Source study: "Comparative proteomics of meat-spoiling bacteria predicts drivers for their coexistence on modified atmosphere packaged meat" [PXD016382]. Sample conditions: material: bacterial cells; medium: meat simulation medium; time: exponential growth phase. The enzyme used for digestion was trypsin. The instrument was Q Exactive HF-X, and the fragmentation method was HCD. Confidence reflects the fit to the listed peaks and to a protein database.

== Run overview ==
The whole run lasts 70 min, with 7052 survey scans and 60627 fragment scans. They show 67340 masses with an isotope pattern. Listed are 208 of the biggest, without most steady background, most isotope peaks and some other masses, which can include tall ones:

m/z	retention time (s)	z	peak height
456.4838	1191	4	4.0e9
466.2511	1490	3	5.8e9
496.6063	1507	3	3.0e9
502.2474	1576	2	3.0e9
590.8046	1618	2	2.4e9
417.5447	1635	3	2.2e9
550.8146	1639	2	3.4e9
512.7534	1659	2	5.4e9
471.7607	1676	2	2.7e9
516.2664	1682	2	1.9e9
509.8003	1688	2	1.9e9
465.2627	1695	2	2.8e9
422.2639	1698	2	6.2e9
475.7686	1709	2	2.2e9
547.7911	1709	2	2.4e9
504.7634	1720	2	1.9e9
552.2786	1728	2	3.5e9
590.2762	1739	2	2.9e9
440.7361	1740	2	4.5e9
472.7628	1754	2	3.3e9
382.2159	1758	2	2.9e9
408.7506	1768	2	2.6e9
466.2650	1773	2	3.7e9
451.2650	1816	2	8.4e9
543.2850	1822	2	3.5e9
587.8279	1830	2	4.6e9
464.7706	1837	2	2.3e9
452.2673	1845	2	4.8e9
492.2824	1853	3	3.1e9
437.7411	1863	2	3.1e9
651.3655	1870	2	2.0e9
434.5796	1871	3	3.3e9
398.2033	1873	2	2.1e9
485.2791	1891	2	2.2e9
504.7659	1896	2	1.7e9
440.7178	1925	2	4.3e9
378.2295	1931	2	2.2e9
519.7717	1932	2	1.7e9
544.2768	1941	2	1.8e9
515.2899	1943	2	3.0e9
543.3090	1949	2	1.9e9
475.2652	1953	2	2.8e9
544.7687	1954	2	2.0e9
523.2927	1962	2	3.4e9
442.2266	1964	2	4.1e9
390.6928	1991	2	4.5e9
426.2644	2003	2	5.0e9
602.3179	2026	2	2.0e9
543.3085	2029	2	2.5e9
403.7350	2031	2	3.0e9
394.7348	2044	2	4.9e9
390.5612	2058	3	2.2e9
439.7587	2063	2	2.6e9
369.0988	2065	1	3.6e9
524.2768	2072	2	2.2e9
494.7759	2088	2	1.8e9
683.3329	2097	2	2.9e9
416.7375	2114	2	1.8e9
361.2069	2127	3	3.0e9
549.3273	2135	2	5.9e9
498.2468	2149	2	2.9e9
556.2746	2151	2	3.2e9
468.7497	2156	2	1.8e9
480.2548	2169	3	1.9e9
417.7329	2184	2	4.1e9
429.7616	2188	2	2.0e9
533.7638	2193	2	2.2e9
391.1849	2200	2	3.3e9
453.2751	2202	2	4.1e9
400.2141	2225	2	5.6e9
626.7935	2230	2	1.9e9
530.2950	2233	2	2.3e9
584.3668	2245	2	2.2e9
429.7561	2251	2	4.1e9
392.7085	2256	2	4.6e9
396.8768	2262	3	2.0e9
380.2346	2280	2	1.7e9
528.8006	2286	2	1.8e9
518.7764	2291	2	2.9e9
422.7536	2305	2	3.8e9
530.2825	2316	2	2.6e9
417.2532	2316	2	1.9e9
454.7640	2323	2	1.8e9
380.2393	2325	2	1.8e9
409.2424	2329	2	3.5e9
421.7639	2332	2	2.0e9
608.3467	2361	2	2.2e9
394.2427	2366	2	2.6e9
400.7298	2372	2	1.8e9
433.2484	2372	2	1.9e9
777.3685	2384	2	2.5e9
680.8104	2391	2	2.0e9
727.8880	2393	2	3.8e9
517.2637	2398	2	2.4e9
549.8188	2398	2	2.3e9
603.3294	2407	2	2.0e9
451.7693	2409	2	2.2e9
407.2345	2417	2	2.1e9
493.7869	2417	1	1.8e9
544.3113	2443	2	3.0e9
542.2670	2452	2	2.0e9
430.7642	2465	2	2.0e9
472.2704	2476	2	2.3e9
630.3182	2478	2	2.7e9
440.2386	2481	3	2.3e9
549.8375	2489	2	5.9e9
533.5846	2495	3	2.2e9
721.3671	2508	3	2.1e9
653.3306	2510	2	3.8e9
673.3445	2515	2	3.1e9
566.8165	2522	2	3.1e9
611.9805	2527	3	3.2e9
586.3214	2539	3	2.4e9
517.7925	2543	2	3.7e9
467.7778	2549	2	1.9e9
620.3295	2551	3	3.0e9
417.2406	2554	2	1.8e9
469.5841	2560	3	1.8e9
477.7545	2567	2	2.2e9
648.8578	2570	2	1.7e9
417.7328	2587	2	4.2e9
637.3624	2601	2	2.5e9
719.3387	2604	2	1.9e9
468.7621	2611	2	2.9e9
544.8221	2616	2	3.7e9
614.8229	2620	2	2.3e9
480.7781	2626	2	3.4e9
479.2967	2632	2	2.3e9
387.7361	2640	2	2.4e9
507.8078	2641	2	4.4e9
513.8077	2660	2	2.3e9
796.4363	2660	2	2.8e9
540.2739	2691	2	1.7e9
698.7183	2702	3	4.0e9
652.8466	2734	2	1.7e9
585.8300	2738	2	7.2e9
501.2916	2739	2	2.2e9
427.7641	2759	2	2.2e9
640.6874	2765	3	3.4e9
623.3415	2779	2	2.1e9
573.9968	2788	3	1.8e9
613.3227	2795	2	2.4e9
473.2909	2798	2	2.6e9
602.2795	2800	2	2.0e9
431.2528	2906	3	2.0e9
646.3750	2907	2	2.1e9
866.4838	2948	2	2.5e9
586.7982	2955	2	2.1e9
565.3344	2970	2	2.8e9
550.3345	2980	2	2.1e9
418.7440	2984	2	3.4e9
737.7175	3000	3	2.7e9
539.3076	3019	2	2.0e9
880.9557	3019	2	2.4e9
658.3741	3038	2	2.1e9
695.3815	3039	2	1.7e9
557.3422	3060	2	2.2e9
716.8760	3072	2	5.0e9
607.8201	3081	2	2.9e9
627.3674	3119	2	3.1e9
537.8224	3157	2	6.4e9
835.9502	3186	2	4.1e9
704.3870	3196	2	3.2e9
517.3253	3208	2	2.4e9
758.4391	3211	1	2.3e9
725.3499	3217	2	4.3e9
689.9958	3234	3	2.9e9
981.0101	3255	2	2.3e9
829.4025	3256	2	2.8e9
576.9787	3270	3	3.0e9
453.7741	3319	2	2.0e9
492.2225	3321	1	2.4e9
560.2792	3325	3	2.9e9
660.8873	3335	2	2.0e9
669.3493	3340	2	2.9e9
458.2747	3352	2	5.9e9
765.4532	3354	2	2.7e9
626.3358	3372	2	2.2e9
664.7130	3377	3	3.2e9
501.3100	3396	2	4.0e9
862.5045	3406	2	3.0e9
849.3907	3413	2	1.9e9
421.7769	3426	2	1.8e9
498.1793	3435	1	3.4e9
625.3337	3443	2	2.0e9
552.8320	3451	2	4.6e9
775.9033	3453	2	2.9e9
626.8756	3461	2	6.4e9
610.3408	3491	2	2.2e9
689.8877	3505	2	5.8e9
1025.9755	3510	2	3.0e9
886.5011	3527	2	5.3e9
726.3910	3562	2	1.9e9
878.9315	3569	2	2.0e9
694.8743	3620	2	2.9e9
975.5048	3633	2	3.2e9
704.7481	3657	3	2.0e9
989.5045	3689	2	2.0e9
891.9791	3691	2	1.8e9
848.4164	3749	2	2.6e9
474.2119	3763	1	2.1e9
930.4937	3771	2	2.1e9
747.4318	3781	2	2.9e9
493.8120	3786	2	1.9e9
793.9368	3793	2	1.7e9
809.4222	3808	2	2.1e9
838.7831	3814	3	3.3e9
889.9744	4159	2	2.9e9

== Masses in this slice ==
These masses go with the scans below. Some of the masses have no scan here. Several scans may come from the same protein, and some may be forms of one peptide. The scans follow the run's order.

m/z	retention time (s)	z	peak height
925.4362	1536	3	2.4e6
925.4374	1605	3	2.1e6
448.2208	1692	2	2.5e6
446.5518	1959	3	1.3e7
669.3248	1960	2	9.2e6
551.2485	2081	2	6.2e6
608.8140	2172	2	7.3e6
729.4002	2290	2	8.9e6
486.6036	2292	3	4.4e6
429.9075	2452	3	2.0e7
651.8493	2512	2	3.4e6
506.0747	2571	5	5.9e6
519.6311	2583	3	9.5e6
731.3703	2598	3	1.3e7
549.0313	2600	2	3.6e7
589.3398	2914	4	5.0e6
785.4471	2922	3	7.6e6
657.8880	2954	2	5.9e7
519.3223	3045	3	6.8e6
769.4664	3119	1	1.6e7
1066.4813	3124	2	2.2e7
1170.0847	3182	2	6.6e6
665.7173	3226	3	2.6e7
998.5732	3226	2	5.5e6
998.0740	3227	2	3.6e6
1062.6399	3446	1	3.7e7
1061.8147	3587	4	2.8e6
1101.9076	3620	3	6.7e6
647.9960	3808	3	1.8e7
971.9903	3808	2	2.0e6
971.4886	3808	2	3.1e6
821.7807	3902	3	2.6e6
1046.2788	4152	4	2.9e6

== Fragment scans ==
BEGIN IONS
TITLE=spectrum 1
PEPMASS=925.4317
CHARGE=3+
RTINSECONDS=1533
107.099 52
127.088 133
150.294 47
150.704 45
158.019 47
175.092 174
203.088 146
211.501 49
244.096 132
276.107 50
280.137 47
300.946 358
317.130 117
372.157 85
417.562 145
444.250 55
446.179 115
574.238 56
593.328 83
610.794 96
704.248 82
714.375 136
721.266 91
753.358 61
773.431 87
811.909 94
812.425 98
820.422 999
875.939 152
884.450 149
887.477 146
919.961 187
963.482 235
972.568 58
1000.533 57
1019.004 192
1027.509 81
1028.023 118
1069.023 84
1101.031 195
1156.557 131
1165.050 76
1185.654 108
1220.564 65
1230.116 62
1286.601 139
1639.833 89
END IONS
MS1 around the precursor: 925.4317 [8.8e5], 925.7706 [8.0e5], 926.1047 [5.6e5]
Explained peaks: 175.092 -> a2, 203.088 -> b2, 244.096 -> int(NE), 317.130 -> b3, 372.157 -> int(NEQ), 444.250 -> y7^2, 446.179 -> b4, 574.238 -> b5, 593.328 -> y10^2, 704.248 -> b6-NH3, 714.375 -> y12^2, 721.266 -> b6, 773.431 -> y6, 811.909 -> y14-NH3^2, 820.422 -> y14^2, 875.939 -> y15-NH3^2, 884.450 -> y15^2, 887.477 -> y7, 919.961 -> y16^2, 963.482 -> y17^2, 1019.004 -> y18-NH3^2, 1027.509 -> y18^2, 1101.031 -> y19^2, 1156.557 -> y20-NH3^2, 1165.050 -> y20^2, 1185.654 -> y10, 1220.564 -> y21-H2O^2, 1286.601 -> y22^2, 1639.833 -> y14
Plausible peptides:
* AMNEQM[+15.9949]QSAQPDNQANINQQQNKK: 0.90
Protein: ATP-dependent Clp protease ATP-binding subunit (KII88_03160, A0AB35FY37)

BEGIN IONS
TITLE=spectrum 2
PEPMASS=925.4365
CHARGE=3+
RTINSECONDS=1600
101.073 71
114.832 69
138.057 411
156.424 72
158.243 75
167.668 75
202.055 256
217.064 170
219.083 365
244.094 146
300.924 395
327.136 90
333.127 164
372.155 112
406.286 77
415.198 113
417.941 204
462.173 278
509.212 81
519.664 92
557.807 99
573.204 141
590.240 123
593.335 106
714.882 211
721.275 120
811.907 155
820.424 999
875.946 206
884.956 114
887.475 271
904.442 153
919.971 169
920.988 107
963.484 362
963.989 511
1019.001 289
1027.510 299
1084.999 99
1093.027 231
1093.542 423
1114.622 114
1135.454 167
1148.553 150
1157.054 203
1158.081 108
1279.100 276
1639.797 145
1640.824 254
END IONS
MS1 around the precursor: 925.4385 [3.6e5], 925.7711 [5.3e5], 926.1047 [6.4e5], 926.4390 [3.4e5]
Same precursor as scan 1. A modification may sit on another residue here, which would move the fragments between the two sites. Recurring here: scan 1's b6, y7, y10^2, y14, y14^2, y16^2, y17^2 and y18^2.
Explained peaks: 101.073 -> imm Q, 219.083 -> b2, 244.094 -> int(NE), 327.136 -> int(PDN), 333.127 -> b3, 372.155 -> int(NEQ), 415.198 -> int(QSAQ), 462.173 -> b4, 557.807 -> y9^2, 573.204 -> b5-NH3, 590.240 -> b5, 593.335 -> y10^2, 721.275 -> b6, 811.907 -> y14-NH3^2, 820.424 -> y14^2, 875.946 -> y15-NH3^2, 887.475 -> y7, 919.971 -> y16^2, 963.484 -> y17^2, 963.989 -> y17^2 13C, 1019.001 -> y18-NH3^2, 1027.510 -> y18^2, 1093.027 -> y19^2, 1114.622 -> y9, 1135.454 -> b10, 1148.553 -> y20-NH3^2, 1157.054 -> y20^2, 1639.797 -> y14
Plausible peptides:
* AM[+15.9949]NEQMQSAQPDNQANINQQQNKK: 0.90
Protein: ATP-dependent Clp protease ATP-binding subunit (KII88_03160, A0AB35FY37)

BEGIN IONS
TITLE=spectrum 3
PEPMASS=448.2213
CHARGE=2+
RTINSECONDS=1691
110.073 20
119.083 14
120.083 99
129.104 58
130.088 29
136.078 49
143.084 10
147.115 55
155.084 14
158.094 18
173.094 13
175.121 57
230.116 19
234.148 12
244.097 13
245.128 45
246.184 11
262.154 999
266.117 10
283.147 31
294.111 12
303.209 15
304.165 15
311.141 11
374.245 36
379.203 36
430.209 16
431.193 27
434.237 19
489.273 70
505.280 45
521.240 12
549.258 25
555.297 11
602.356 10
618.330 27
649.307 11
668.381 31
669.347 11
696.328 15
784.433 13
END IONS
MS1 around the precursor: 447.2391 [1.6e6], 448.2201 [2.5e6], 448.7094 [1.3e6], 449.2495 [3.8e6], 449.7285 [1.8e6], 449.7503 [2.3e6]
Explained peaks: none
Plausible peptides: unidentified

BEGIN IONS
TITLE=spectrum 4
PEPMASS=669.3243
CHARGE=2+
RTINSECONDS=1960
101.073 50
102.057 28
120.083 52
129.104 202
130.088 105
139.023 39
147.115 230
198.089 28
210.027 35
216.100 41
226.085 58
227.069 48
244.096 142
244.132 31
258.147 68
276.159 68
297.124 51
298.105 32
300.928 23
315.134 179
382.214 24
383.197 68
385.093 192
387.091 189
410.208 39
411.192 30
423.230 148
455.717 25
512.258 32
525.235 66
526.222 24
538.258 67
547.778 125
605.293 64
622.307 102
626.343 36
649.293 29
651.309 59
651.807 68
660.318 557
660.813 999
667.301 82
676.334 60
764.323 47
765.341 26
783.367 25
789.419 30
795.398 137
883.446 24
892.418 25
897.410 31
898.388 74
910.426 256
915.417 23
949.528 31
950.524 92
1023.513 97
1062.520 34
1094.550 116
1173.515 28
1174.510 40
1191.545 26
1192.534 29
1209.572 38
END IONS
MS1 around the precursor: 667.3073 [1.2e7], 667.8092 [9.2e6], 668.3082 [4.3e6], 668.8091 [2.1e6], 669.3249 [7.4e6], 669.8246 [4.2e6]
Explained peaks: 101.073 -> a1, 102.057 -> imm E, 120.083 -> imm F, 129.104 -> y1-H2O, 130.088 -> y1-NH3, 147.115 -> y1, 216.100 -> a2, 226.085 -> b2-H2O, 227.069 -> b2-NH3, 244.096 -> b2, 244.132 -> int(DK), 258.147 -> y2-H2O, 276.159 -> y2, 297.124 -> b3-H2O, 298.105 -> b3-NH3, 315.134 -> b3, 410.208 -> b4-H2O, 411.192 -> b4-NH3, 423.230 -> y3, 455.717 -> y7^2, 512.258 -> y8^2, 525.235 -> b5-H2O, 526.222 -> b5-NH3, 538.258 -> y4, 547.778 -> y9^2, 605.293 -> y10^2, 649.293 -> y5-H2O, 660.318 -> precursor-H2O^2, 660.813 -> precursor-NH3^2, 667.301 -> y5, 783.367 -> b7-NH3, 795.398 -> y6, 892.418 -> y7-H2O, 897.410 -> b8-H2O, 898.388 -> b8-NH3, 910.426 -> y7, 915.417 -> b8, 1023.513 -> y8, 1094.550 -> y9, 1173.515 -> b10-H2O, 1174.510 -> b10-NH3, 1209.572 -> y10
Plausible peptides:
* QDAIDKEDFEK: 0.99
Protein: ATP-dependent Clp protease ATP-binding subunit (KII88_03160, A0AB35FY37)

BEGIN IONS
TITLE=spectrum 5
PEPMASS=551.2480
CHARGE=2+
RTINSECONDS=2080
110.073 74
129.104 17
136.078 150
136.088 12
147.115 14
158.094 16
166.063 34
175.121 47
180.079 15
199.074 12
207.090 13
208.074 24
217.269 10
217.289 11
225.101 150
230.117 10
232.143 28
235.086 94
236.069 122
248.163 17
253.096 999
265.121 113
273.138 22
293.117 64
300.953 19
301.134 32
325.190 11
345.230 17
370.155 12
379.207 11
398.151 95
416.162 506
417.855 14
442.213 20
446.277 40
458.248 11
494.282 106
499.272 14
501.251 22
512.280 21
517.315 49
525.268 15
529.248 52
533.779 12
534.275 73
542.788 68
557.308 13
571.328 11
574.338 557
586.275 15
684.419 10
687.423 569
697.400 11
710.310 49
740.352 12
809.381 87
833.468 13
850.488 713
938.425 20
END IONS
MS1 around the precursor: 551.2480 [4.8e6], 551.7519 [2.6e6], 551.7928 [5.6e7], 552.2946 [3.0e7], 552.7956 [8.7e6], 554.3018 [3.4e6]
Explained peaks: 129.104 -> y1-H2O, 136.078 -> imm Y, 147.115 -> y1, 248.163 -> y2, 265.121 -> a2, 293.117 -> b2, 379.207 -> y3, 710.310 -> y6, 809.381 -> y7, 938.425 -> y8
Plausible peptides:
* YEVTDDMTK: 0.90
Protein: DNA-3-methyladenine glycosylase I (KII88_07315, A0AB35G083)
Probable co-eluting peptide: DHYIGATIGR/2 at m/z 551.79, with 175.121 -> y1, 232.143 -> y2, 253.096 -> b2, 345.230 -> y3, 416.162 -> b3, 446.277 -> y4, 517.315 -> y5, 529.248 -> b4, 574.338 -> y6, 687.423 -> y7, 850.488 -> y8

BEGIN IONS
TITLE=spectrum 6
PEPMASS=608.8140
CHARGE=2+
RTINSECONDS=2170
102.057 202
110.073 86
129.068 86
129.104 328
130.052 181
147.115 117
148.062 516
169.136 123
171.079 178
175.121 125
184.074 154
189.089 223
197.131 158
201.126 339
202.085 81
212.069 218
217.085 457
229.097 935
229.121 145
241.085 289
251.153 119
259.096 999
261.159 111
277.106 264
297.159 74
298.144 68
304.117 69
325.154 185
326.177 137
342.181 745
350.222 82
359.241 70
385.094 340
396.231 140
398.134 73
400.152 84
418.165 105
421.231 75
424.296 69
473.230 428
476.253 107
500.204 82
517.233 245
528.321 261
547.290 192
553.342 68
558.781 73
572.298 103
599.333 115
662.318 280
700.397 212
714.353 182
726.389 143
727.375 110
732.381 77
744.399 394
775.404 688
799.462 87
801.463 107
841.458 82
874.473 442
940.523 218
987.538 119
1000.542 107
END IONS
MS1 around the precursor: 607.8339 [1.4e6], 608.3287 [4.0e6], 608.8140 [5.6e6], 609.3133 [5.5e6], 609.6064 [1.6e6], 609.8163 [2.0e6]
Explained peaks: none
Plausible peptides: no reliable match

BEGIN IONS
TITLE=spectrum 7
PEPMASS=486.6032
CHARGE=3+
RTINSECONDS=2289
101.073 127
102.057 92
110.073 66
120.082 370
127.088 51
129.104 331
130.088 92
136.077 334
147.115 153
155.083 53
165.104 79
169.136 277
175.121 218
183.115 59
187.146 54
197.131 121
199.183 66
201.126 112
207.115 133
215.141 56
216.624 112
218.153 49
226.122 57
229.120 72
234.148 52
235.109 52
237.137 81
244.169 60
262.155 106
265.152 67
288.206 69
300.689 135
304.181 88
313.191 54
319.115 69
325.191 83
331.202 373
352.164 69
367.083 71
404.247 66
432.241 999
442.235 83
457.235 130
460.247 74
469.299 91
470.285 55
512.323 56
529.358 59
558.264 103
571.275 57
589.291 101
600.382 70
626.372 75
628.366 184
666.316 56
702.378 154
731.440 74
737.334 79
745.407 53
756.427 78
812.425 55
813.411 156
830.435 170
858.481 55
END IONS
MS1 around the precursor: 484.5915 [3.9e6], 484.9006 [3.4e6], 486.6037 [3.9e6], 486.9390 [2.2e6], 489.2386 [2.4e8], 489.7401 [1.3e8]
Explained peaks: 101.073 -> imm Q, 102.057 -> imm E, 120.082 -> imm F, 129.104 -> y1-H2O, 130.088 -> y1-NH3, 147.115 -> y1, 169.136 -> int(PV-CO), 197.131 -> int(PV), 216.624 -> b3^2, 226.122 -> int(QP), 234.148 -> y2, 265.152 -> b4^2, 304.181 -> b2, 313.191 -> y3-H2O, 325.191 -> int(QPV), 331.202 -> y3, 404.247 -> a3, 432.241 -> b3, 442.235 -> y4-H2O, 460.247 -> y4, 571.275 -> y5-H2O, 589.291 -> y5, 628.366 -> b5, 702.378 -> y6, 756.427 -> b6, 812.425 -> y7-H2O, 813.411 -> y7-NH3, 830.435 -> y7
Plausible peptides:
* RFQPVQIEEPSK: 0.99
Protein: ATP-dependent Clp protease ATP-binding subunit (KII88_03160, A0AB35FY37)

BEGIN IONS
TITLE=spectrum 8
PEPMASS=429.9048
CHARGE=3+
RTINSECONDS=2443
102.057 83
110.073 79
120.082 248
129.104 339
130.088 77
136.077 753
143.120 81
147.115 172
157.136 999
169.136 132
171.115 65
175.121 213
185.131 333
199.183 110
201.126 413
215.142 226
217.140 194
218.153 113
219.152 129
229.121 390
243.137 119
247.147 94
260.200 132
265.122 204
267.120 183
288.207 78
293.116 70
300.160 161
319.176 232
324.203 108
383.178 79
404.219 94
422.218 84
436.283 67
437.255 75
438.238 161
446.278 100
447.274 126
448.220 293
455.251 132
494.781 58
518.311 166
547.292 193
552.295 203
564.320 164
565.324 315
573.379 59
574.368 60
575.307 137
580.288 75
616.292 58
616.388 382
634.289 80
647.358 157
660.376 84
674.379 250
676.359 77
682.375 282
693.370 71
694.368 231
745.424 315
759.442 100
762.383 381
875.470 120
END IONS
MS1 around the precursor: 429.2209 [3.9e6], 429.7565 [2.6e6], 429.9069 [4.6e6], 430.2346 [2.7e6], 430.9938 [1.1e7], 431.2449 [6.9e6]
Explained peaks: 102.057 -> imm E, 129.104 -> y1-H2O, 130.088 -> y1-NH3, 147.115 -> y1, 157.136 -> a2, 185.131 -> b2, 300.160 -> b3, 438.238 -> y8^2, 447.274 -> y4, 494.781 -> y9^2, 518.311 -> y5, 552.295 -> y10^2, 647.358 -> y6, 762.383 -> y7, 875.470 -> y8
Plausible peptides:
* AIDLIDEAGSRK: 0.90
Protein: ATP-dependent Clp protease ATP-binding subunit (KII88_03160, A0AB35FY37)

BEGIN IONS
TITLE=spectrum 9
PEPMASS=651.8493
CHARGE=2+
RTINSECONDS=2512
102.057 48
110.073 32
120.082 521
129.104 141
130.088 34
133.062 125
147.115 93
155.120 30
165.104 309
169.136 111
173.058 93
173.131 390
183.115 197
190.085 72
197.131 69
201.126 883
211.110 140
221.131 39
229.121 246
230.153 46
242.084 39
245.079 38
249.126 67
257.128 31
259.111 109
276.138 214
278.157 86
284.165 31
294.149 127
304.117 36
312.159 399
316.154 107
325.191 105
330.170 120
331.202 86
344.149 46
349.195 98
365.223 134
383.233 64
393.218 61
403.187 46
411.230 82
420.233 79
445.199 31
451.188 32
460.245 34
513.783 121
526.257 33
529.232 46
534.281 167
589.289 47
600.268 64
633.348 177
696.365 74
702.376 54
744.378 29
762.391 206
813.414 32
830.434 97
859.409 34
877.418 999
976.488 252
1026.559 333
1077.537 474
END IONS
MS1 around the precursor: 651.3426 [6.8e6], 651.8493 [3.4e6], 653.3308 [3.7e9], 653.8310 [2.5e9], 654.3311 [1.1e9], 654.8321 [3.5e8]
Explained peaks: 102.057 -> imm E, 120.082 -> imm F, 129.104 -> y1-H2O, 130.088 -> y1-NH3, 147.115 -> y1, 259.111 -> b2-NH3, 276.138 -> b2, 325.191 -> int(QPV), 331.202 -> y3, 460.245 -> y4, 513.783 -> y9^2, 589.289 -> y5, 696.365 -> int(PVQIEE), 702.376 -> y6, 813.414 -> y7-NH3, 830.434 -> y7, 1026.559 -> y9
Plausible peptides:
* FQPVQIEEPSK with an M+1 precursor: 0.99
Protein: ATP-dependent Clp protease ATP-binding subunit (KII88_03160, A0AB35FY37)

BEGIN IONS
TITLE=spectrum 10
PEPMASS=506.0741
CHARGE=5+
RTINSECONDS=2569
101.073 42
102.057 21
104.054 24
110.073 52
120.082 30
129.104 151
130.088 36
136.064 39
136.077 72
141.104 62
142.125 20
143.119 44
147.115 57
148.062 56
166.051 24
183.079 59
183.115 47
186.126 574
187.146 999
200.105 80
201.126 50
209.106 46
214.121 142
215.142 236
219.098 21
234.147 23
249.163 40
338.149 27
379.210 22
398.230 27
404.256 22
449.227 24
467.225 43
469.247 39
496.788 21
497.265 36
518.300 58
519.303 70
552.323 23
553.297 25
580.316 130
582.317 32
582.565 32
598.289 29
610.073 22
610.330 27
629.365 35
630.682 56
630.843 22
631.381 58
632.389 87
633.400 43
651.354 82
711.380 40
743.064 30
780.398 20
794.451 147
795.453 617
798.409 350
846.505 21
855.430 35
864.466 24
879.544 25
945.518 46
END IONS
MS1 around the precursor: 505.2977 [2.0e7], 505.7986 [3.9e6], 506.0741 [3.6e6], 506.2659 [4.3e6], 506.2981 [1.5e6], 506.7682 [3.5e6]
Explained peaks: 101.073 -> imm Q, 102.057 -> imm E, 104.054 -> imm M, 110.073 -> imm H, 120.082 -> imm F, 129.104 -> y1-H2O, 130.088 -> y1-NH3, 147.115 -> y1, 183.079 -> b2-NH3, 187.146 -> y3^2, 200.105 -> b2, 338.149 -> int(EAH), 629.365 -> y11^2, 630.682 -> y16^3, 743.064 -> y19^3, 846.505 -> y7, 945.518 -> y16^2
Plausible peptides:
* AQVEAHPEMFKPQSVTEKDILK with an M+1 precursor: 0.70
Protein: ATP-dependent Clp protease ATP-binding subunit (KII88_03160, A0AB35FY37), if the peptide is right

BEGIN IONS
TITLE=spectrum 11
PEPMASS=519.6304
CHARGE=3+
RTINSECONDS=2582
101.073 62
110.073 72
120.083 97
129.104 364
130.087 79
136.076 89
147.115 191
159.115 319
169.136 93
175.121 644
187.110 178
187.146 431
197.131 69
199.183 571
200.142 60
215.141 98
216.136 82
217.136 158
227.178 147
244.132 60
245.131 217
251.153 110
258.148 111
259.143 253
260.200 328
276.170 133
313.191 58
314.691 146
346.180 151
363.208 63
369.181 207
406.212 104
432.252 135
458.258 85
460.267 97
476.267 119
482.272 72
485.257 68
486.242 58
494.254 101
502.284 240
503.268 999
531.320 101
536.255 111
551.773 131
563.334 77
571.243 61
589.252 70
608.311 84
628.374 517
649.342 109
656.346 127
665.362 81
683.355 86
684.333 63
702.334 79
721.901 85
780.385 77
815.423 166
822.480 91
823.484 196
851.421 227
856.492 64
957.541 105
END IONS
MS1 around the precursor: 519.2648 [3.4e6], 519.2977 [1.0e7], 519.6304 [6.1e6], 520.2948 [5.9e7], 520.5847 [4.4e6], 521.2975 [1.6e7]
Explained peaks: 129.104 -> y1-H2O, 130.087 -> y1-NH3, 147.115 -> y1, 199.183 -> a2, 227.178 -> b2, 260.200 -> y2, 314.691 -> y6^2, 369.181 -> int(PVGD), 432.252 -> y4, 531.320 -> y5, 628.374 -> y6, 656.346 -> y12-H2O^2, 665.362 -> y12^2, 721.901 -> y13^2, 815.423 -> b7, 856.492 -> y8, 957.541 -> y9
Plausible peptides:
* IIEDKTDIPVGDLK with an M+1 precursor: 0.99
Protein: ATP-dependent Clp protease ATP-binding subunit (KII88_03160, A0AB35FY37)

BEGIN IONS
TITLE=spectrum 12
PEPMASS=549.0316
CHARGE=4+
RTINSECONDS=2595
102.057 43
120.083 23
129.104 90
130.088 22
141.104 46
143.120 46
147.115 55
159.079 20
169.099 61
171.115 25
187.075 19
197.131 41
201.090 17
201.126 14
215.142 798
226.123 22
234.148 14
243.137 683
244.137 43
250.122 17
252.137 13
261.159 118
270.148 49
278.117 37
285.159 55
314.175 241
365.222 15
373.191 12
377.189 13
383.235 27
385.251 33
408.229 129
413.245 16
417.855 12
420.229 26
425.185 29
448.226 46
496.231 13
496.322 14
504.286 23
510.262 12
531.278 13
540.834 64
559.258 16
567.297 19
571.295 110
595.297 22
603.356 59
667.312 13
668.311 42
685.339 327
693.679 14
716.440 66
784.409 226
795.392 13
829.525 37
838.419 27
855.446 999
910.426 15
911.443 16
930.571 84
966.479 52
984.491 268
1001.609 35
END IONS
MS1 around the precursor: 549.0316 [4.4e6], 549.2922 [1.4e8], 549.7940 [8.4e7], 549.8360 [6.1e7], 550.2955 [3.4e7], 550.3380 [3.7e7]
Explained peaks: 102.057 -> imm E, 120.083 -> imm F, 129.104 -> y1-H2O, 130.088 -> y1-NH3, 147.115 -> y1, 201.126 -> a2, 667.312 -> y5, 668.311 -> y5 13C, 693.679 -> y18^3, 795.392 -> y6, 838.419 -> b8-NH3, 855.446 -> b8, 910.426 -> y7, 911.443 -> y15^2, 966.479 -> b9-NH3
Plausible peptides:
* IDAADQLKQDAIDKEDFEK with an M+1 precursor: 0.45
Protein: ATP-dependent Clp protease ATP-binding subunit (KII88_03160, A0AB35FY37), if the peptide is right

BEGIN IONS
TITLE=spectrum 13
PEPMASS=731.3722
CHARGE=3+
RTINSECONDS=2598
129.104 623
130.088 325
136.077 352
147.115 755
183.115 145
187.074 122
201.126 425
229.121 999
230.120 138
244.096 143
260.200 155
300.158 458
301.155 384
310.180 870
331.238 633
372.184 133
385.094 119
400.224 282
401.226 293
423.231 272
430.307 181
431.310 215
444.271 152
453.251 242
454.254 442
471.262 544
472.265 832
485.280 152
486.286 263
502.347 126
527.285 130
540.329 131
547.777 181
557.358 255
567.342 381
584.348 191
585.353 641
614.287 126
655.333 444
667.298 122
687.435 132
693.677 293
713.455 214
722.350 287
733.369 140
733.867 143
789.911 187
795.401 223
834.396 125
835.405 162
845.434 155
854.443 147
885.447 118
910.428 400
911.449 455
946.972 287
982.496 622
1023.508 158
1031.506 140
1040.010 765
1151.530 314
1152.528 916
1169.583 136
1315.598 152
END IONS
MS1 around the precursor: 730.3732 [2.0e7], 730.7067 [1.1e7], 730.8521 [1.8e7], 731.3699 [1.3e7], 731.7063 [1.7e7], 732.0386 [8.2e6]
Against scan 4, this peptide measures about 854.46 Da heavier. Shared peaks include that scan's y1, y3, y5, y6, y7, y8 and y9^2. Shifted by that mass: that scan's b3 to 1169.583 (b11 here).
Explained peaks: 129.104 -> y1-H2O, 130.088 -> y1-NH3, 147.115 -> y1, 201.126 -> a2, 229.121 -> b2, 300.158 -> b3, 423.231 -> y3, 485.280 -> int(DQLK), 547.777 -> y9^2, 614.287 -> b6, 655.333 -> y17^3, 667.298 -> y5, 693.677 -> y18^3, 733.369 -> y12^2, 733.867 -> y12^2 13C, 789.911 -> y13^2, 795.401 -> y6, 845.434 -> y14-NH3^2, 885.447 -> b16^2, 910.428 -> y7, 911.449 -> y15^2, 946.972 -> y16^2, 982.496 -> y17^2, 1023.508 -> y8, 1031.506 -> y18-NH3^2, 1040.010 -> y18^2, 1169.583 -> b11
Plausible peptides:
* IDAADQLKQDAIDKEDFEK: 0.99
Protein: ATP-dependent Clp protease ATP-binding subunit (KII88_03160, A0AB35FY37)

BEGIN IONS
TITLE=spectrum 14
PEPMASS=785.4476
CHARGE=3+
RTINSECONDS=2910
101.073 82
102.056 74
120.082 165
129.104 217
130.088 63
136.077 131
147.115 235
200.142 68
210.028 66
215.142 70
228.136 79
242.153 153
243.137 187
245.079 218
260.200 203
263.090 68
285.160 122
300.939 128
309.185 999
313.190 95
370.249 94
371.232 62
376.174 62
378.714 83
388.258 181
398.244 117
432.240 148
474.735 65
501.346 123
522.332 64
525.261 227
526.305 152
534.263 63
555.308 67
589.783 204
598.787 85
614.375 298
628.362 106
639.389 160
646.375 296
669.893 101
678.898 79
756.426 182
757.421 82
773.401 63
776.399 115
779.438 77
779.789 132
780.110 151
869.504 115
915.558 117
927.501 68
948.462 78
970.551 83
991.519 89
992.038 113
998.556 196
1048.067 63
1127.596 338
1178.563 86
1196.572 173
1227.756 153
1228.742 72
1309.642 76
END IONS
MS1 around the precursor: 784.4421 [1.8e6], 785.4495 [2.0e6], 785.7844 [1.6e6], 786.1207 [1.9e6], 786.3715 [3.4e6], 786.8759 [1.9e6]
Compared with scan 7, the neutral mass is about 896.53 Da heavier. Recurring here: scan 7's b3, b5, b6 and y1. Moved by the same mass: that scan's y3 to 1227.756 (y11 here).
Explained peaks: 101.073 -> imm Q, 102.056 -> imm E, 120.082 -> imm F, 129.104 -> y1-H2O, 130.088 -> y1-NH3, 147.115 -> y1, 260.200 -> y2, 313.190 -> int(PSK), 378.714 -> b6^2, 432.240 -> b3, 501.346 -> y4, 522.332 -> y9^2, 614.375 -> y11^2, 628.362 -> b5, 669.893 -> y12-H2O^2, 678.898 -> y12^2, 756.426 -> b6, 776.399 -> b13-NH3^2, 779.438 -> precursor-H2O^3, 869.504 -> b7, 915.558 -> y8, 927.501 -> b16^2, 970.551 -> a8, 991.519 -> b17^2, 998.556 -> b8, 1048.067 -> b18^2, 1127.596 -> b9, 1227.756 -> y11
Plausible peptides:
* RFQPVQIEEPSKEATIQILK: 0.99
Protein: ATP-dependent Clp protease ATP-binding subunit (KII88_03160, A0AB35FY37)

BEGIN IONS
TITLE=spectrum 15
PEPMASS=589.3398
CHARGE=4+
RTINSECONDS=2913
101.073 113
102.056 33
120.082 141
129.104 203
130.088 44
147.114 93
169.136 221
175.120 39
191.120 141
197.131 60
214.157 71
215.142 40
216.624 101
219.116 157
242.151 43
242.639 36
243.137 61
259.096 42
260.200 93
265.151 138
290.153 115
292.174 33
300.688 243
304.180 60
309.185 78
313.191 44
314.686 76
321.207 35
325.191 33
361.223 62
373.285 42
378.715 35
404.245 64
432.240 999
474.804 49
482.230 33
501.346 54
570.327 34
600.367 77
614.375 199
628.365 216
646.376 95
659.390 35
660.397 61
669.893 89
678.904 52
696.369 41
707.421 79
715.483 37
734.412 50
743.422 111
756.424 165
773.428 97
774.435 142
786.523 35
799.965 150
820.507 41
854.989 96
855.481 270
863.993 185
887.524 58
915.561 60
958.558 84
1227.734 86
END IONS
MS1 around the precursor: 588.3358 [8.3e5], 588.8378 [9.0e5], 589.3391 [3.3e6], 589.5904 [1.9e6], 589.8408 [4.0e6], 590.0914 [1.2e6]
The same neutral mass as scan 14, at another charge and at about the same time. Recurring here: that scan's b6^2, y1, y2, y4, y8, y11, y11^2 and y12^2.
Explained peaks: 101.073 -> imm Q, 102.056 -> imm E, 120.082 -> imm F, 129.104 -> y1-H2O, 130.088 -> y1-NH3, 147.114 -> y1, 169.136 -> int(PV-CO), 197.131 -> int(PV), 214.157 -> int(QI-CO), 215.142 -> int(TI), 216.624 -> b3^2, 242.151 -> int(QI), 243.137 -> int(IE), 259.096 -> int(EE), 260.200 -> y2, 265.151 -> b4^2, 304.180 -> b2, 313.191 -> int(PSK), 314.686 -> b5^2, 325.191 -> int(QPV), 373.285 -> y3, 378.715 -> b6^2, 404.245 -> a3, 432.240 -> b3, 501.346 -> y4, 600.367 -> a5, 614.375 -> y11^2, 628.365 -> b5, 669.893 -> y12-H2O^2, 678.904 -> y12^2, 696.369 -> int(PVQIEE), 715.483 -> y6, 734.412 -> y13-H2O^2, 743.422 -> y13^2, 756.424 -> b6, 786.523 -> y7, 799.965 -> y14^2, 854.989 -> y15-H2O^2, 855.481 -> y15-NH3^2, 863.993 -> y15^2, 915.561 -> y8, 1227.734 -> y11
Plausible peptides:
* RFQPVQIEEPSKEATIQILK: 0.99
Protein: ATP-dependent Clp protease ATP-binding subunit (KII88_03160, A0AB35FY37)

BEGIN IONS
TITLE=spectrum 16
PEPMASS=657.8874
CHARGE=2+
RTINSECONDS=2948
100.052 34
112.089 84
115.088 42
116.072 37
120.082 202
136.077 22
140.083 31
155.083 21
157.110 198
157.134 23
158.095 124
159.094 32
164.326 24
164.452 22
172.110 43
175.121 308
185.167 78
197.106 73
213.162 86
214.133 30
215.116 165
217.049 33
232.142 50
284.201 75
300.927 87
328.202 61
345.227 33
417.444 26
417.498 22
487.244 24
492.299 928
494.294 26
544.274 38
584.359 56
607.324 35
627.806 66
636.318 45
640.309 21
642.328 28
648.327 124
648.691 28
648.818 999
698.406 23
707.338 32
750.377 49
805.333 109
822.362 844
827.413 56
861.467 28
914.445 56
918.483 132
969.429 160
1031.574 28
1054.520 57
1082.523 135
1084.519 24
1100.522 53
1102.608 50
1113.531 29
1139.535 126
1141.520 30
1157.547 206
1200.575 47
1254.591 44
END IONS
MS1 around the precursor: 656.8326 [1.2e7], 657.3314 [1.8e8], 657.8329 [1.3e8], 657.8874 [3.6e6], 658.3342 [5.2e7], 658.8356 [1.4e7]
Explained peaks: 112.089 -> imm R-NH3, 136.077 -> imm Y, 157.110 -> y1-H2O, 158.095 -> y1-NH3, 175.121 -> y1, 185.167 -> a2, 213.162 -> b2, 284.201 -> b3, 584.359 -> y6, 698.406 -> y7, 861.467 -> y8, 918.483 -> y9, 1031.574 -> y10, 1102.608 -> y11
Plausible peptides:
* LVALGYNPALGAR: 0.90
Protein: ATP-dependent Clp protease ATP-binding subunit (KII88_03160, A0AB35FY37)

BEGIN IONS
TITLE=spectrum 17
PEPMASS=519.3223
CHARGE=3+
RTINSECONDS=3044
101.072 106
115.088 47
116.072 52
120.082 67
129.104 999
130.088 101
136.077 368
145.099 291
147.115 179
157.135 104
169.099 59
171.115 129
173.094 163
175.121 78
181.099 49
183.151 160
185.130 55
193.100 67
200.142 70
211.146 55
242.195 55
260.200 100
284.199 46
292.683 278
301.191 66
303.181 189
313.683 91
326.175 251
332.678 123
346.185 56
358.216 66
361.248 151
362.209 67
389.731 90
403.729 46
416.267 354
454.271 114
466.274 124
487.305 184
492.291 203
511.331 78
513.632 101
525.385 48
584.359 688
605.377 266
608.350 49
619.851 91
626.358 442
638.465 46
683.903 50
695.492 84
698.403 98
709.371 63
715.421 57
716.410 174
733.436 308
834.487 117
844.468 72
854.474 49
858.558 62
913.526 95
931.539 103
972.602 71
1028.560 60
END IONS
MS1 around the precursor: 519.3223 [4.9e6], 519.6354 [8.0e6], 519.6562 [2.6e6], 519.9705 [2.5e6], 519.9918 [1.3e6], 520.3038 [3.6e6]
Against scan 16, the neutral mass is about 241.18 Da heavier. The peaks in common include scan 16's y1, y6 and y7. Moved by the same mass: that scan's b3 to 525.385 (b5 here).
Explained peaks: 136.077 -> imm Y, 175.121 -> y1, 284.199 -> int(LVA), 292.683 -> y6^2, 303.181 -> y3, 416.267 -> y4, 487.305 -> y5, 525.385 -> b5, 584.359 -> y6, 638.465 -> b6, 695.492 -> b7, 698.403 -> y7, 858.558 -> b8, 972.602 -> b9
Plausible peptides:
* LKLVALGYNPALGAR: 0.99
Protein: ATP-dependent Clp protease ATP-binding subunit (KII88_03160, A0AB35FY37)

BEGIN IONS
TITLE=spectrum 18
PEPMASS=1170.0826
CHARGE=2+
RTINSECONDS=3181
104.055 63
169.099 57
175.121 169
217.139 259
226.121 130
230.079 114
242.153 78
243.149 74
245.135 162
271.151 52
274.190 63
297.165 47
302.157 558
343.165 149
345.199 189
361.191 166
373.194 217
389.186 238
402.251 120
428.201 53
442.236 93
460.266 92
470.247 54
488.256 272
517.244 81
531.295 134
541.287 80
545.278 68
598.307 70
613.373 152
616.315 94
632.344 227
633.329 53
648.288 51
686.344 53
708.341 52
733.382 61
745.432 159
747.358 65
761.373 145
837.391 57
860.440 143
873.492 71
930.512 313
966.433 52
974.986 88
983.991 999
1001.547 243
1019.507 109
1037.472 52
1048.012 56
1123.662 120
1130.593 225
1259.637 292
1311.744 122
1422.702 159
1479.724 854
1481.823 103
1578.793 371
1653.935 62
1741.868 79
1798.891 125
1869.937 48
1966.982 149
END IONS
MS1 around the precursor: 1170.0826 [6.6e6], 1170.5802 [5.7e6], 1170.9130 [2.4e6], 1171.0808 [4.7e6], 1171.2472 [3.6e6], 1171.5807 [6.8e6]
Explained peaks: 104.055 -> imm M, 169.099 -> int(AP), 175.121 -> y1, 217.139 -> a2, 226.121 -> int(GAP), 242.153 -> int(QL), 245.135 -> b2, 274.190 -> y2, 302.157 -> b3, 345.199 -> a4, 373.194 -> b4, 389.186 -> int(PAGY), 402.251 -> y3, 470.247 -> b5, 488.256 -> int(PAGYV), 531.295 -> y4, 541.287 -> b6, 545.278 -> int(PAGYVG), 598.307 -> b7, 632.344 -> y5, 733.382 -> a8, 745.432 -> y6, 761.373 -> b8, 860.440 -> b9, 873.492 -> y7, 930.512 -> y8, 974.986 -> y18-H2O^2, 983.991 -> y18^2, 1001.547 -> y9, 1019.507 -> y19^2, 1048.012 -> y20^2, 1130.593 -> y10, 1259.637 -> y11, 1422.702 -> y12, 1479.724 -> y13, 1578.793 -> y14, 1741.868 -> y15, 1798.891 -> y16, 1966.982 -> y18
Plausible peptides:
* MIGAPAGYVGYEEAGQLTEQVR: 0.99
Protein: ATP-dependent Clp protease ATP-binding subunit (KII88_03160, A0AB35FY37)
Probable co-eluting peptide: ELTDQVTAGISTPATGLAPQGLAK/2 at m/z 1170.14, with 613.373 -> y6, 686.344 -> b6, 1123.662 -> y12, 1311.744 -> y14, 1653.935 -> y18

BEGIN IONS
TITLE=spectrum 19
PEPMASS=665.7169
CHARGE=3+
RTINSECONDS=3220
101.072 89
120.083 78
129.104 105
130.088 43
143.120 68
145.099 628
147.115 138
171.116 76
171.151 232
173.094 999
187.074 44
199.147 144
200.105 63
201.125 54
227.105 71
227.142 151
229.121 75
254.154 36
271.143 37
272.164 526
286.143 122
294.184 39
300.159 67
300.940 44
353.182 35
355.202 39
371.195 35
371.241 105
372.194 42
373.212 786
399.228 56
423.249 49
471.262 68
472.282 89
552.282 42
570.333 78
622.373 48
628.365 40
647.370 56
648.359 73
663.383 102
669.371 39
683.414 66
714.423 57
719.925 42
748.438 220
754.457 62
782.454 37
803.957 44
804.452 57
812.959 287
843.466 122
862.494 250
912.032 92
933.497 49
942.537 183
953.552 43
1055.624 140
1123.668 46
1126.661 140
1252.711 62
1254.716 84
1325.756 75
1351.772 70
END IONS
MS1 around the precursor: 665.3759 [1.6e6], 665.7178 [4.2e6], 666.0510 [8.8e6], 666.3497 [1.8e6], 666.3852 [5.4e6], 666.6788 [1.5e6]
Explained peaks: 101.072 -> imm Q, 129.104 -> y1-H2O, 130.088 -> y1-NH3, 143.120 -> int(AV-CO), 145.099 -> a2, 147.115 -> y1, 171.116 -> int(AV), 171.151 -> int(VV-CO), 173.094 -> b2, 187.074 -> int(EG), 199.147 -> int(VV), 200.105 -> int(AQ), 201.125 -> int(VE-CO), 227.105 -> int(PE), 229.121 -> int(VE), 254.154 -> b3-H2O, 271.143 -> int(AQA), 272.164 -> b3, 286.143 -> int(VEG), 300.159 -> int(EGL), 355.202 -> y3-H2O, 371.195 -> int(EGLA), 372.194 -> int(ENK), 373.212 -> y3, 399.228 -> int(AVVE), 471.262 -> int(VENK), 472.282 -> y4, 663.383 -> y12^2, 714.423 -> y6, 719.925 -> y13^2, 748.438 -> y14^2, 803.957 -> y15-H2O^2, 804.452 -> y15-NH3^2, 812.959 -> y15^2, 843.466 -> y7, 862.494 -> y16^2, 912.032 -> y17^2, 942.537 -> y8, 1055.624 -> y9, 1126.661 -> y10, 1254.716 -> y11, 1325.756 -> y12
Plausible peptides:
* TAVVEGLAQAIVENKVPEK: 0.99
Protein: ATP-dependent Clp protease ATP-binding subunit (KII88_03160, A0AB35FY37)

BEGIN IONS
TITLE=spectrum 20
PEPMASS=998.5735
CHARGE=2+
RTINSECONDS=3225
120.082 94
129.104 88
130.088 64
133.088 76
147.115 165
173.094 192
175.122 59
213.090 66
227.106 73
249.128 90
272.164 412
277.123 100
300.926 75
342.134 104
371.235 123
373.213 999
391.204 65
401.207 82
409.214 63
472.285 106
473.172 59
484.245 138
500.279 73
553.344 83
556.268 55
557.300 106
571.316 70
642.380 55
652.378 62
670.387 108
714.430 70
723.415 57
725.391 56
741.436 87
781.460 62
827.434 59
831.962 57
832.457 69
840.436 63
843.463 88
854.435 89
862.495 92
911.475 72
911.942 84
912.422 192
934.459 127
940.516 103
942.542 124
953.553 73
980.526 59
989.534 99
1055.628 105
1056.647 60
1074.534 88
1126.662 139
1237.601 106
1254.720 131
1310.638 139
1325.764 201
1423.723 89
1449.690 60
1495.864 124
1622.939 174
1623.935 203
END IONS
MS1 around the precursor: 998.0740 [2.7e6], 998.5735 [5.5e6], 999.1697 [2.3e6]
Explained peaks: 129.104 -> y1-H2O, 130.088 -> y1-NH3, 147.115 -> y1, 173.094 -> b2, 227.106 -> int(PE), 272.164 -> b3, 371.235 -> b4, 373.213 -> y3, 472.285 -> y4, 500.279 -> b5, 557.300 -> b6, 652.378 -> b7-H2O, 670.387 -> b7, 714.430 -> y6, 723.415 -> b8-H2O, 843.463 -> y7, 862.495 -> y16^2, 940.516 -> b10, 942.542 -> y8, 1055.628 -> y9, 1126.662 -> y10, 1254.720 -> y11, 1325.764 -> y12, 1495.864 -> y14, 1622.939 -> b16, 1623.935 -> b16 13C
Plausible peptides:
* TAVVEGLAQAIVENKVPEK with an M+1 precursor: 0.99
Protein: ATP-dependent Clp protease ATP-binding subunit (KII88_03160, A0AB35FY37)

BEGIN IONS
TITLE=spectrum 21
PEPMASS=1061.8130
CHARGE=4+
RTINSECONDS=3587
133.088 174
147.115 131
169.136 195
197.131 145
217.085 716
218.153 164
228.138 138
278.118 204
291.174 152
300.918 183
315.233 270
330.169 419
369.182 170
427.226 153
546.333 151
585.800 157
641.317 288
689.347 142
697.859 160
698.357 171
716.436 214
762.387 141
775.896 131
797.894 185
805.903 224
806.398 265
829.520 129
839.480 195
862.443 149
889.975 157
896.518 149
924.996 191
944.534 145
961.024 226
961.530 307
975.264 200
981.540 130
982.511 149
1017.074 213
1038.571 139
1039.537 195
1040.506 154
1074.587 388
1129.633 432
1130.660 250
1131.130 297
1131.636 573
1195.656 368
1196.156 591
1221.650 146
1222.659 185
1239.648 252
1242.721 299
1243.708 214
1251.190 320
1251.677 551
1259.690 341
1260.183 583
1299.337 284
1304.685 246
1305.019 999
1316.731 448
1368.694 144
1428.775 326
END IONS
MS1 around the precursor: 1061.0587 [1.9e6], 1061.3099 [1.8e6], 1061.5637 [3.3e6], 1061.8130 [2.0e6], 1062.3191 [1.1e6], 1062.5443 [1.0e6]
Explained peaks: 147.115 -> y1, 217.085 -> b2, 218.153 -> y2, 330.169 -> b3, 369.182 -> int(PVGD), 427.226 -> b4, 546.333 -> y5, 716.436 -> y7, 805.903 -> b15^2, 806.398 -> b15^2 13C, 829.520 -> y8, 839.480 -> y16^2, 862.443 -> b16^2, 1017.074 -> y19^2, 1074.587 -> y20^2, 1129.633 -> y11, 1131.130 -> y21^2, 1131.636 -> y21^2 13C, 1195.656 -> y22^2, 1196.156 -> y22^2 13C, 1242.721 -> y12, 1259.690 -> y23^2, 1260.183 -> y23^2 13C, 1304.685 -> y36^3, 1305.019 -> y36^3 13C, 1368.694 -> b13, 1428.775 -> y26-NH3^2
Plausible peptides:
* TDIPVGDLKDNEANQLQELDNQLAQHVIGQDIAVQTVAK with an M+3 precursor: 0.80
* TDIPVGDLKDNEANQLQ[+0.9840]ELDNQLAQHVIGQDIAVQTVAK with an M+2 precursor: 0.10
Either deamidation, or the instrument picked a heavier isotope.
Protein: ATP-dependent Clp protease ATP-binding subunit (KII88_03160, A0AB35FY37)

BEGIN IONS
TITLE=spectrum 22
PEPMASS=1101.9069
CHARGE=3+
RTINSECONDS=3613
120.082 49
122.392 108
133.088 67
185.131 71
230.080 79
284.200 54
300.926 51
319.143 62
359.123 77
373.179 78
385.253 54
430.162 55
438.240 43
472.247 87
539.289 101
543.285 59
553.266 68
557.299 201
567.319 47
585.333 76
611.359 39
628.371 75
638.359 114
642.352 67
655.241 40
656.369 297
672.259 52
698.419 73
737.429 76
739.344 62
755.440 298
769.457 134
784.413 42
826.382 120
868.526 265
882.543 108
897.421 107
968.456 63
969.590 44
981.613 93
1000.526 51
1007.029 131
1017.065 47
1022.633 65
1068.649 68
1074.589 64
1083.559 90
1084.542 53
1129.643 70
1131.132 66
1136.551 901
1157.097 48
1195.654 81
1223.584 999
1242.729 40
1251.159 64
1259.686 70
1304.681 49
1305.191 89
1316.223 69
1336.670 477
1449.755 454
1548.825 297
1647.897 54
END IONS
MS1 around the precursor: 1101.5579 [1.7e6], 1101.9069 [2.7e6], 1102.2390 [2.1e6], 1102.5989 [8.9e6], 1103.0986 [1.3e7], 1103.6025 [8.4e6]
Explained peaks: 230.080 -> b2, 359.123 -> b3, 430.162 -> b4, 628.371 -> y6-NH3, 655.241 -> b6-NH3, 672.259 -> b6, 698.419 -> y7-H2O, 1017.065 -> y19^2, 1074.589 -> y20^2, 1129.643 -> y11, 1131.132 -> y21^2, 1195.654 -> y22^2, 1242.729 -> y12, 1251.159 -> y23-NH3^2, 1259.686 -> y23^2, 1316.223 -> y24^2
Plausible peptides:
* DNEANQLQELDNQLAQHVIGQDIAVQTVAK with an M+1 precursor: 0.90
Protein: ATP-dependent Clp protease ATP-binding subunit (KII88_03160, A0AB35FY37)

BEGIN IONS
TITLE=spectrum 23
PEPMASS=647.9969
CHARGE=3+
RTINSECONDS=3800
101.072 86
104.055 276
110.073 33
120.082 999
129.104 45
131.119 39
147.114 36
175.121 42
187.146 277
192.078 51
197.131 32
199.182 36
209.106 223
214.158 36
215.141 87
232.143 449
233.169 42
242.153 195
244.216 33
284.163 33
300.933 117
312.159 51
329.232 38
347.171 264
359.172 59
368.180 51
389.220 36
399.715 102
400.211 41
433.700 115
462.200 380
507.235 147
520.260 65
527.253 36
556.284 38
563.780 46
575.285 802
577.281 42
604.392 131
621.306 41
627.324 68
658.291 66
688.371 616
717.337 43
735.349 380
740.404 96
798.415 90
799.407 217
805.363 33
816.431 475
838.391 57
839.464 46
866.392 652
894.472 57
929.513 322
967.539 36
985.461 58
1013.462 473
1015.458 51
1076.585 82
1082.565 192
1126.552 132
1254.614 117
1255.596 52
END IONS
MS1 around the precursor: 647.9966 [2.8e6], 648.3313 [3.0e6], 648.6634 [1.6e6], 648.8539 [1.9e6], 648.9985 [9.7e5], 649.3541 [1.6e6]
Explained peaks: 101.072 -> imm Q, 104.055 -> imm M, 110.073 -> imm H, 120.082 -> imm F, 175.121 -> y1, 209.106 -> b2, 214.158 -> int(LQ-CO), 232.143 -> y2, 242.153 -> int(LQ), 312.159 -> int(PDV), 347.171 -> y3, 359.172 -> b7-H2O^2, 368.180 -> b7^2, 389.220 -> int(FLQ), 399.715 -> y7-H2O^2, 433.700 -> b8^2, 462.200 -> y4, 507.235 -> b9^2, 520.260 -> b5, 527.253 -> int(PDVTN), 563.780 -> b10^2, 575.285 -> y5, 621.306 -> b6, 658.291 -> int(PDVTNM), 688.371 -> y6, 717.337 -> b7-H2O, 735.349 -> b7, 798.415 -> y7-H2O, 799.407 -> y7-NH3, 816.431 -> y7, 866.392 -> b8, 929.513 -> y8, 985.461 -> a9, 1013.462 -> b9, 1076.585 -> y9, 1126.552 -> b10, 1254.614 -> b11
Plausible peptides:
* AHPDVTNMFLQILDDGR: 0.99
Protein: ATP-dependent Clp protease ATP-binding subunit (KII88_03160, A0AB35FY37)
Probable co-eluting peptide: TLDQVIAFFDK/2 at m/z 648.85, with 147.114 -> y1, 215.141 -> b2, 556.284 -> y4, 627.324 -> y5, 740.404 -> y6, 967.539 -> y8, 1082.565 -> y9

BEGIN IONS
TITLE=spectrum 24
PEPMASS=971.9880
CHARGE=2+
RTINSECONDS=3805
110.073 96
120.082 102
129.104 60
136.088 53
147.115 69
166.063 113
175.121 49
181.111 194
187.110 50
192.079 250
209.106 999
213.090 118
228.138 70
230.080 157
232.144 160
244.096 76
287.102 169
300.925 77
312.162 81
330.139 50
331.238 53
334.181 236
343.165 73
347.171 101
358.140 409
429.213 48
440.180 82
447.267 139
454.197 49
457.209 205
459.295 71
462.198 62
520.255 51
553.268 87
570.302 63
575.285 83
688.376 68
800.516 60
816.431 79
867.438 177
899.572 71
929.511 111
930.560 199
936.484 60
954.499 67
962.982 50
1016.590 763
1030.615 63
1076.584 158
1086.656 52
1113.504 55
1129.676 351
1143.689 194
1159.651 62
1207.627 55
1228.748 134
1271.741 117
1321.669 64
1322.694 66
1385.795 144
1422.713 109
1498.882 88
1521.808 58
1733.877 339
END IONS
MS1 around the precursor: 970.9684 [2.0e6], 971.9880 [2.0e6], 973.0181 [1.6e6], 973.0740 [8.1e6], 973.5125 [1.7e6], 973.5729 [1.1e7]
Explained peaks: 110.073 -> imm H, 120.082 -> imm F, 175.121 -> y1, 181.111 -> a2, 209.106 -> b2, 232.144 -> y2, 330.139 -> y3-NH3, 347.171 -> y3, 462.198 -> y4, 520.255 -> b5, 575.285 -> y5, 688.376 -> y6, 816.431 -> y7, 867.438 -> y15^2, 929.511 -> y8, 962.982 -> precursor-NH3^2, 1076.584 -> y9, 1207.627 -> y10, 1321.669 -> y11, 1422.713 -> y12, 1521.808 -> y13, 1733.877 -> y15
Plausible peptides:
* AHPDVTNMFLQILDDGR with an M+1 precursor: 0.99
Protein: ATP-dependent Clp protease ATP-binding subunit (KII88_03160, A0AB35FY37)

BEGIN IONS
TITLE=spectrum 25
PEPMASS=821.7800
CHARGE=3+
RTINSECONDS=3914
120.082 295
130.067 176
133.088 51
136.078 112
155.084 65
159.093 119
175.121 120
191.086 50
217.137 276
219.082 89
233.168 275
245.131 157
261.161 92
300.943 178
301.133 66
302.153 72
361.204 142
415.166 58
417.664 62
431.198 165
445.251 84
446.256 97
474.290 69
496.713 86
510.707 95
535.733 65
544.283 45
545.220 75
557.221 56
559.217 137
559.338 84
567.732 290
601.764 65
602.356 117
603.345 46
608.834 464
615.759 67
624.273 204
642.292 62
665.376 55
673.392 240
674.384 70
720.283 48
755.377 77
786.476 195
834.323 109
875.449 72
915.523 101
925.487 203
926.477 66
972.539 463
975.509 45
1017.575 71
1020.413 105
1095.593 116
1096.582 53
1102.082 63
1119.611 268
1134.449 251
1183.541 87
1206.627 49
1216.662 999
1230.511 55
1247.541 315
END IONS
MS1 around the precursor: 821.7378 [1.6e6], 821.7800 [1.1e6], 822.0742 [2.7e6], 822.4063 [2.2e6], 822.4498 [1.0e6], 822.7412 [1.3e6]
Explained peaks: 120.082 -> imm F, 130.067 -> y2-NH3^2, 136.078 -> imm Y, 233.168 -> a2, 261.161 -> b2, 624.273 -> y5-H2O, 642.292 -> y5, 755.377 -> y6, 875.449 -> y15^2, 925.487 -> y8, 975.509 -> y17^2, 1095.593 -> y10, 1102.082 -> y20^2, 1206.627 -> y11-NH3
Plausible peptides:
* FLGPVTVYSYLQGIGIINDHEK: 0.90
Protein: DNA-3-methyladenine glycosylase I (KII88_07315, A0AB35G083)

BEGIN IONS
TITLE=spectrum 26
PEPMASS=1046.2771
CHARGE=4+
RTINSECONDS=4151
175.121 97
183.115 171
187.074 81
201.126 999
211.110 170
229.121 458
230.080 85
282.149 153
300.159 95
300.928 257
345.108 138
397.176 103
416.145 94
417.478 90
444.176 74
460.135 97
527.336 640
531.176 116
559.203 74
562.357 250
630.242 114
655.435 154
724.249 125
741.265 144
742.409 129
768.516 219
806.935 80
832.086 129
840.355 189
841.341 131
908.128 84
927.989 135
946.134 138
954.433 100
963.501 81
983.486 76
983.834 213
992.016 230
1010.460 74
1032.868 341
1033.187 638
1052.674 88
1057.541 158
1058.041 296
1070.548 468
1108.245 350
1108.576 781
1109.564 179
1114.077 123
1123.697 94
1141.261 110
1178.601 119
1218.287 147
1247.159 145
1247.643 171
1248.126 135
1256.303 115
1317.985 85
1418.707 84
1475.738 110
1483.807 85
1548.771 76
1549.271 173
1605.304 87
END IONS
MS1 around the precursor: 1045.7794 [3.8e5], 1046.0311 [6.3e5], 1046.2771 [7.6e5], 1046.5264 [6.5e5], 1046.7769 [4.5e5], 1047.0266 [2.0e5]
Explained peaks: 175.121 -> y1, 187.074 -> int(AD), 201.126 -> a2, 211.110 -> b2-H2O, 229.121 -> b2, 230.080 -> int(DN), 282.149 -> b3-H2O, 300.159 -> b3, 345.108 -> int(DND), 397.176 -> b4-H2O, 416.145 -> int(ADND), 444.176 -> int(NDDV), 460.135 -> int(DNDD), 527.336 -> y5, 562.357 -> y11^2, 655.435 -> y6, 741.265 -> b7-H2O, 742.409 -> y15^2, 768.516 -> y7, 806.935 -> y16^2, 840.355 -> b8-H2O, 841.341 -> b8-NH3, 927.989 -> y19^2, 946.134 -> y28^3, 963.501 -> y20^2, 983.486 -> y21-NH3^2, 983.834 -> y29^3, 992.016 -> y21^2, 1032.868 -> y30^3, 1052.674 -> y10, 1057.541 -> y22^2, 1058.041 -> y22^2 13C, 1070.548 -> y31^3, 1108.245 -> y32^3, 1108.576 -> y32^3 13C, 1114.077 -> y23^2, 1123.697 -> y11, 1141.261 -> y33^3, 1178.601 -> y24^2, 1317.985 -> y38^3, 1418.707 -> y28^2, 1483.807 -> y15, 1548.771 -> y30^2, 1549.271 -> y30^2 13C, 1605.304 -> y31^2
Plausible peptides:
* EVADNDDVILFIDEVHEIMGAGNAEGGMDAGNILKPALAR with an M+2 precursor: 0.95
Protein: ATP-dependent Clp protease ATP-binding subunit (KII88_03160, A0AB35FY37)

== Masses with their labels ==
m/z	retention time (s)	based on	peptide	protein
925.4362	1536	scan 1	AMNEQM[+15.9949]QSAQPDNQANINQQQNKK	ATP-dependent Clp protease ATP-binding subunit (A0AB35FY37)
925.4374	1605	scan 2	AM[+15.9949]NEQMQSAQPDNQANINQQQNKK	ATP-dependent Clp protease ATP-binding subunit (A0AB35FY37)
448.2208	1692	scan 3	unknown	-
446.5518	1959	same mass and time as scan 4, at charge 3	QDAIDKEDFEK	ATP-dependent Clp protease ATP-binding subunit (A0AB35FY37)
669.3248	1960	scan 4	QDAIDKEDFEK	ATP-dependent Clp protease ATP-binding subunit (A0AB35FY37)
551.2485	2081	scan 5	YEVTDDMTK	DNA-3-methyladenine glycosylase I (A0AB35G083)
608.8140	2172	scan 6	unknown	-
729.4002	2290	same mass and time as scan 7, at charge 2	RFQPVQIEEPSK	ATP-dependent Clp protease ATP-binding subunit (A0AB35FY37)
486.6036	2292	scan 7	RFQPVQIEEPSK	ATP-dependent Clp protease ATP-binding subunit (A0AB35FY37)
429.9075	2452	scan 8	AIDLIDEAGSRK	ATP-dependent Clp protease ATP-binding subunit (A0AB35FY37)
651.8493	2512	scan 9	FQPVQIEEPSK with an M+1 precursor	ATP-dependent Clp protease ATP-binding subunit (A0AB35FY37)
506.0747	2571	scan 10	AQVEAHPEMFKPQSVTEKDILK with an M+1 precursor (uncertain)	ATP-dependent Clp protease ATP-binding subunit (A0AB35FY37), if the peptide is right
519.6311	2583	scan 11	IIEDKTDIPVGDLK with an M+1 precursor	ATP-dependent Clp protease ATP-binding subunit (A0AB35FY37)
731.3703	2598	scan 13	IDAADQLKQDAIDKEDFEK	ATP-dependent Clp protease ATP-binding subunit (A0AB35FY37)
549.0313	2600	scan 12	IDAADQLKQDAIDKEDFEK with an M+1 precursor (only a guess)	ATP-dependent Clp protease ATP-binding subunit (A0AB35FY37), if the peptide is right
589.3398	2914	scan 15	RFQPVQIEEPSKEATIQILK	ATP-dependent Clp protease ATP-binding subunit (A0AB35FY37)
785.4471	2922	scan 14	RFQPVQIEEPSKEATIQILK	ATP-dependent Clp protease ATP-binding subunit (A0AB35FY37)
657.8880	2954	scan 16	LVALGYNPALGAR	ATP-dependent Clp protease ATP-binding subunit (A0AB35FY37)
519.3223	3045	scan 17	LKLVALGYNPALGAR	ATP-dependent Clp protease ATP-binding subunit (A0AB35FY37)
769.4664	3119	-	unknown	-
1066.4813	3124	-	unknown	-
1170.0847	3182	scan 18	MIGAPAGYVGYEEAGQLTEQVR	ATP-dependent Clp protease ATP-binding subunit (A0AB35FY37)
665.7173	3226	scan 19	TAVVEGLAQAIVENKVPEK	ATP-dependent Clp protease ATP-binding subunit (A0AB35FY37)
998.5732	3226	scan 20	TAVVEGLAQAIVENKVPEK with an M+1 precursor	ATP-dependent Clp protease ATP-binding subunit (A0AB35FY37)
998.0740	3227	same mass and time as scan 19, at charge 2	TAVVEGLAQAIVENKVPEK	ATP-dependent Clp protease ATP-binding subunit (A0AB35FY37)
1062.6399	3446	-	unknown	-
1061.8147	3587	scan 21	TDIPVGDLKDNEANQLQELDNQLAQHVIGQDIAVQTVAK with an M+3 precursor (uncertain)	ATP-dependent Clp protease ATP-binding subunit (A0AB35FY37)
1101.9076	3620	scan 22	DNEANQLQELDNQLAQHVIGQDIAVQTVAK with an M+1 precursor	ATP-dependent Clp protease ATP-binding subunit (A0AB35FY37)
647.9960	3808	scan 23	AHPDVTNMFLQILDDGR	ATP-dependent Clp protease ATP-binding subunit (A0AB35FY37)
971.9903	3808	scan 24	AHPDVTNMFLQILDDGR with an M+1 precursor	ATP-dependent Clp protease ATP-binding subunit (A0AB35FY37)
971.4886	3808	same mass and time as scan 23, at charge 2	AHPDVTNMFLQILDDGR	ATP-dependent Clp protease ATP-binding subunit (A0AB35FY37)
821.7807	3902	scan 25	FLGPVTVYSYLQGIGIINDHEK	DNA-3-methyladenine glycosylase I (A0AB35G083)
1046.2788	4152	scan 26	EVADNDDVILFIDEVHEIMGAGNAEGGMDAGNILKPALAR with an M+2 precursor	ATP-dependent Clp protease ATP-binding subunit (A0AB35FY37)

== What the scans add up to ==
- Scans 1, 2, 4, 7, 8, 9, 11, 13, 14, 15, 16, 17, 18, 19, 20, 21, 22, 23, 24 and 26: 16 peptides of ATP-dependent Clp protease ATP-binding subunit (KII88_03160, A0AB35FY37). These scans cover residues 20-43, 105-123, 157-196, 222-241, 280-291, 307-325, 363-406, 470-491, 506-522 and 625-639 of its 687 residues. Scans 10 and 12 may belong here too.
- Scans 5 and 25: 2 peptides of DNA-3-methyladenine glycosylase I (KII88_07315, A0AB35G083). These scans cover residues 15-23 and 165-186 of its 194 residues.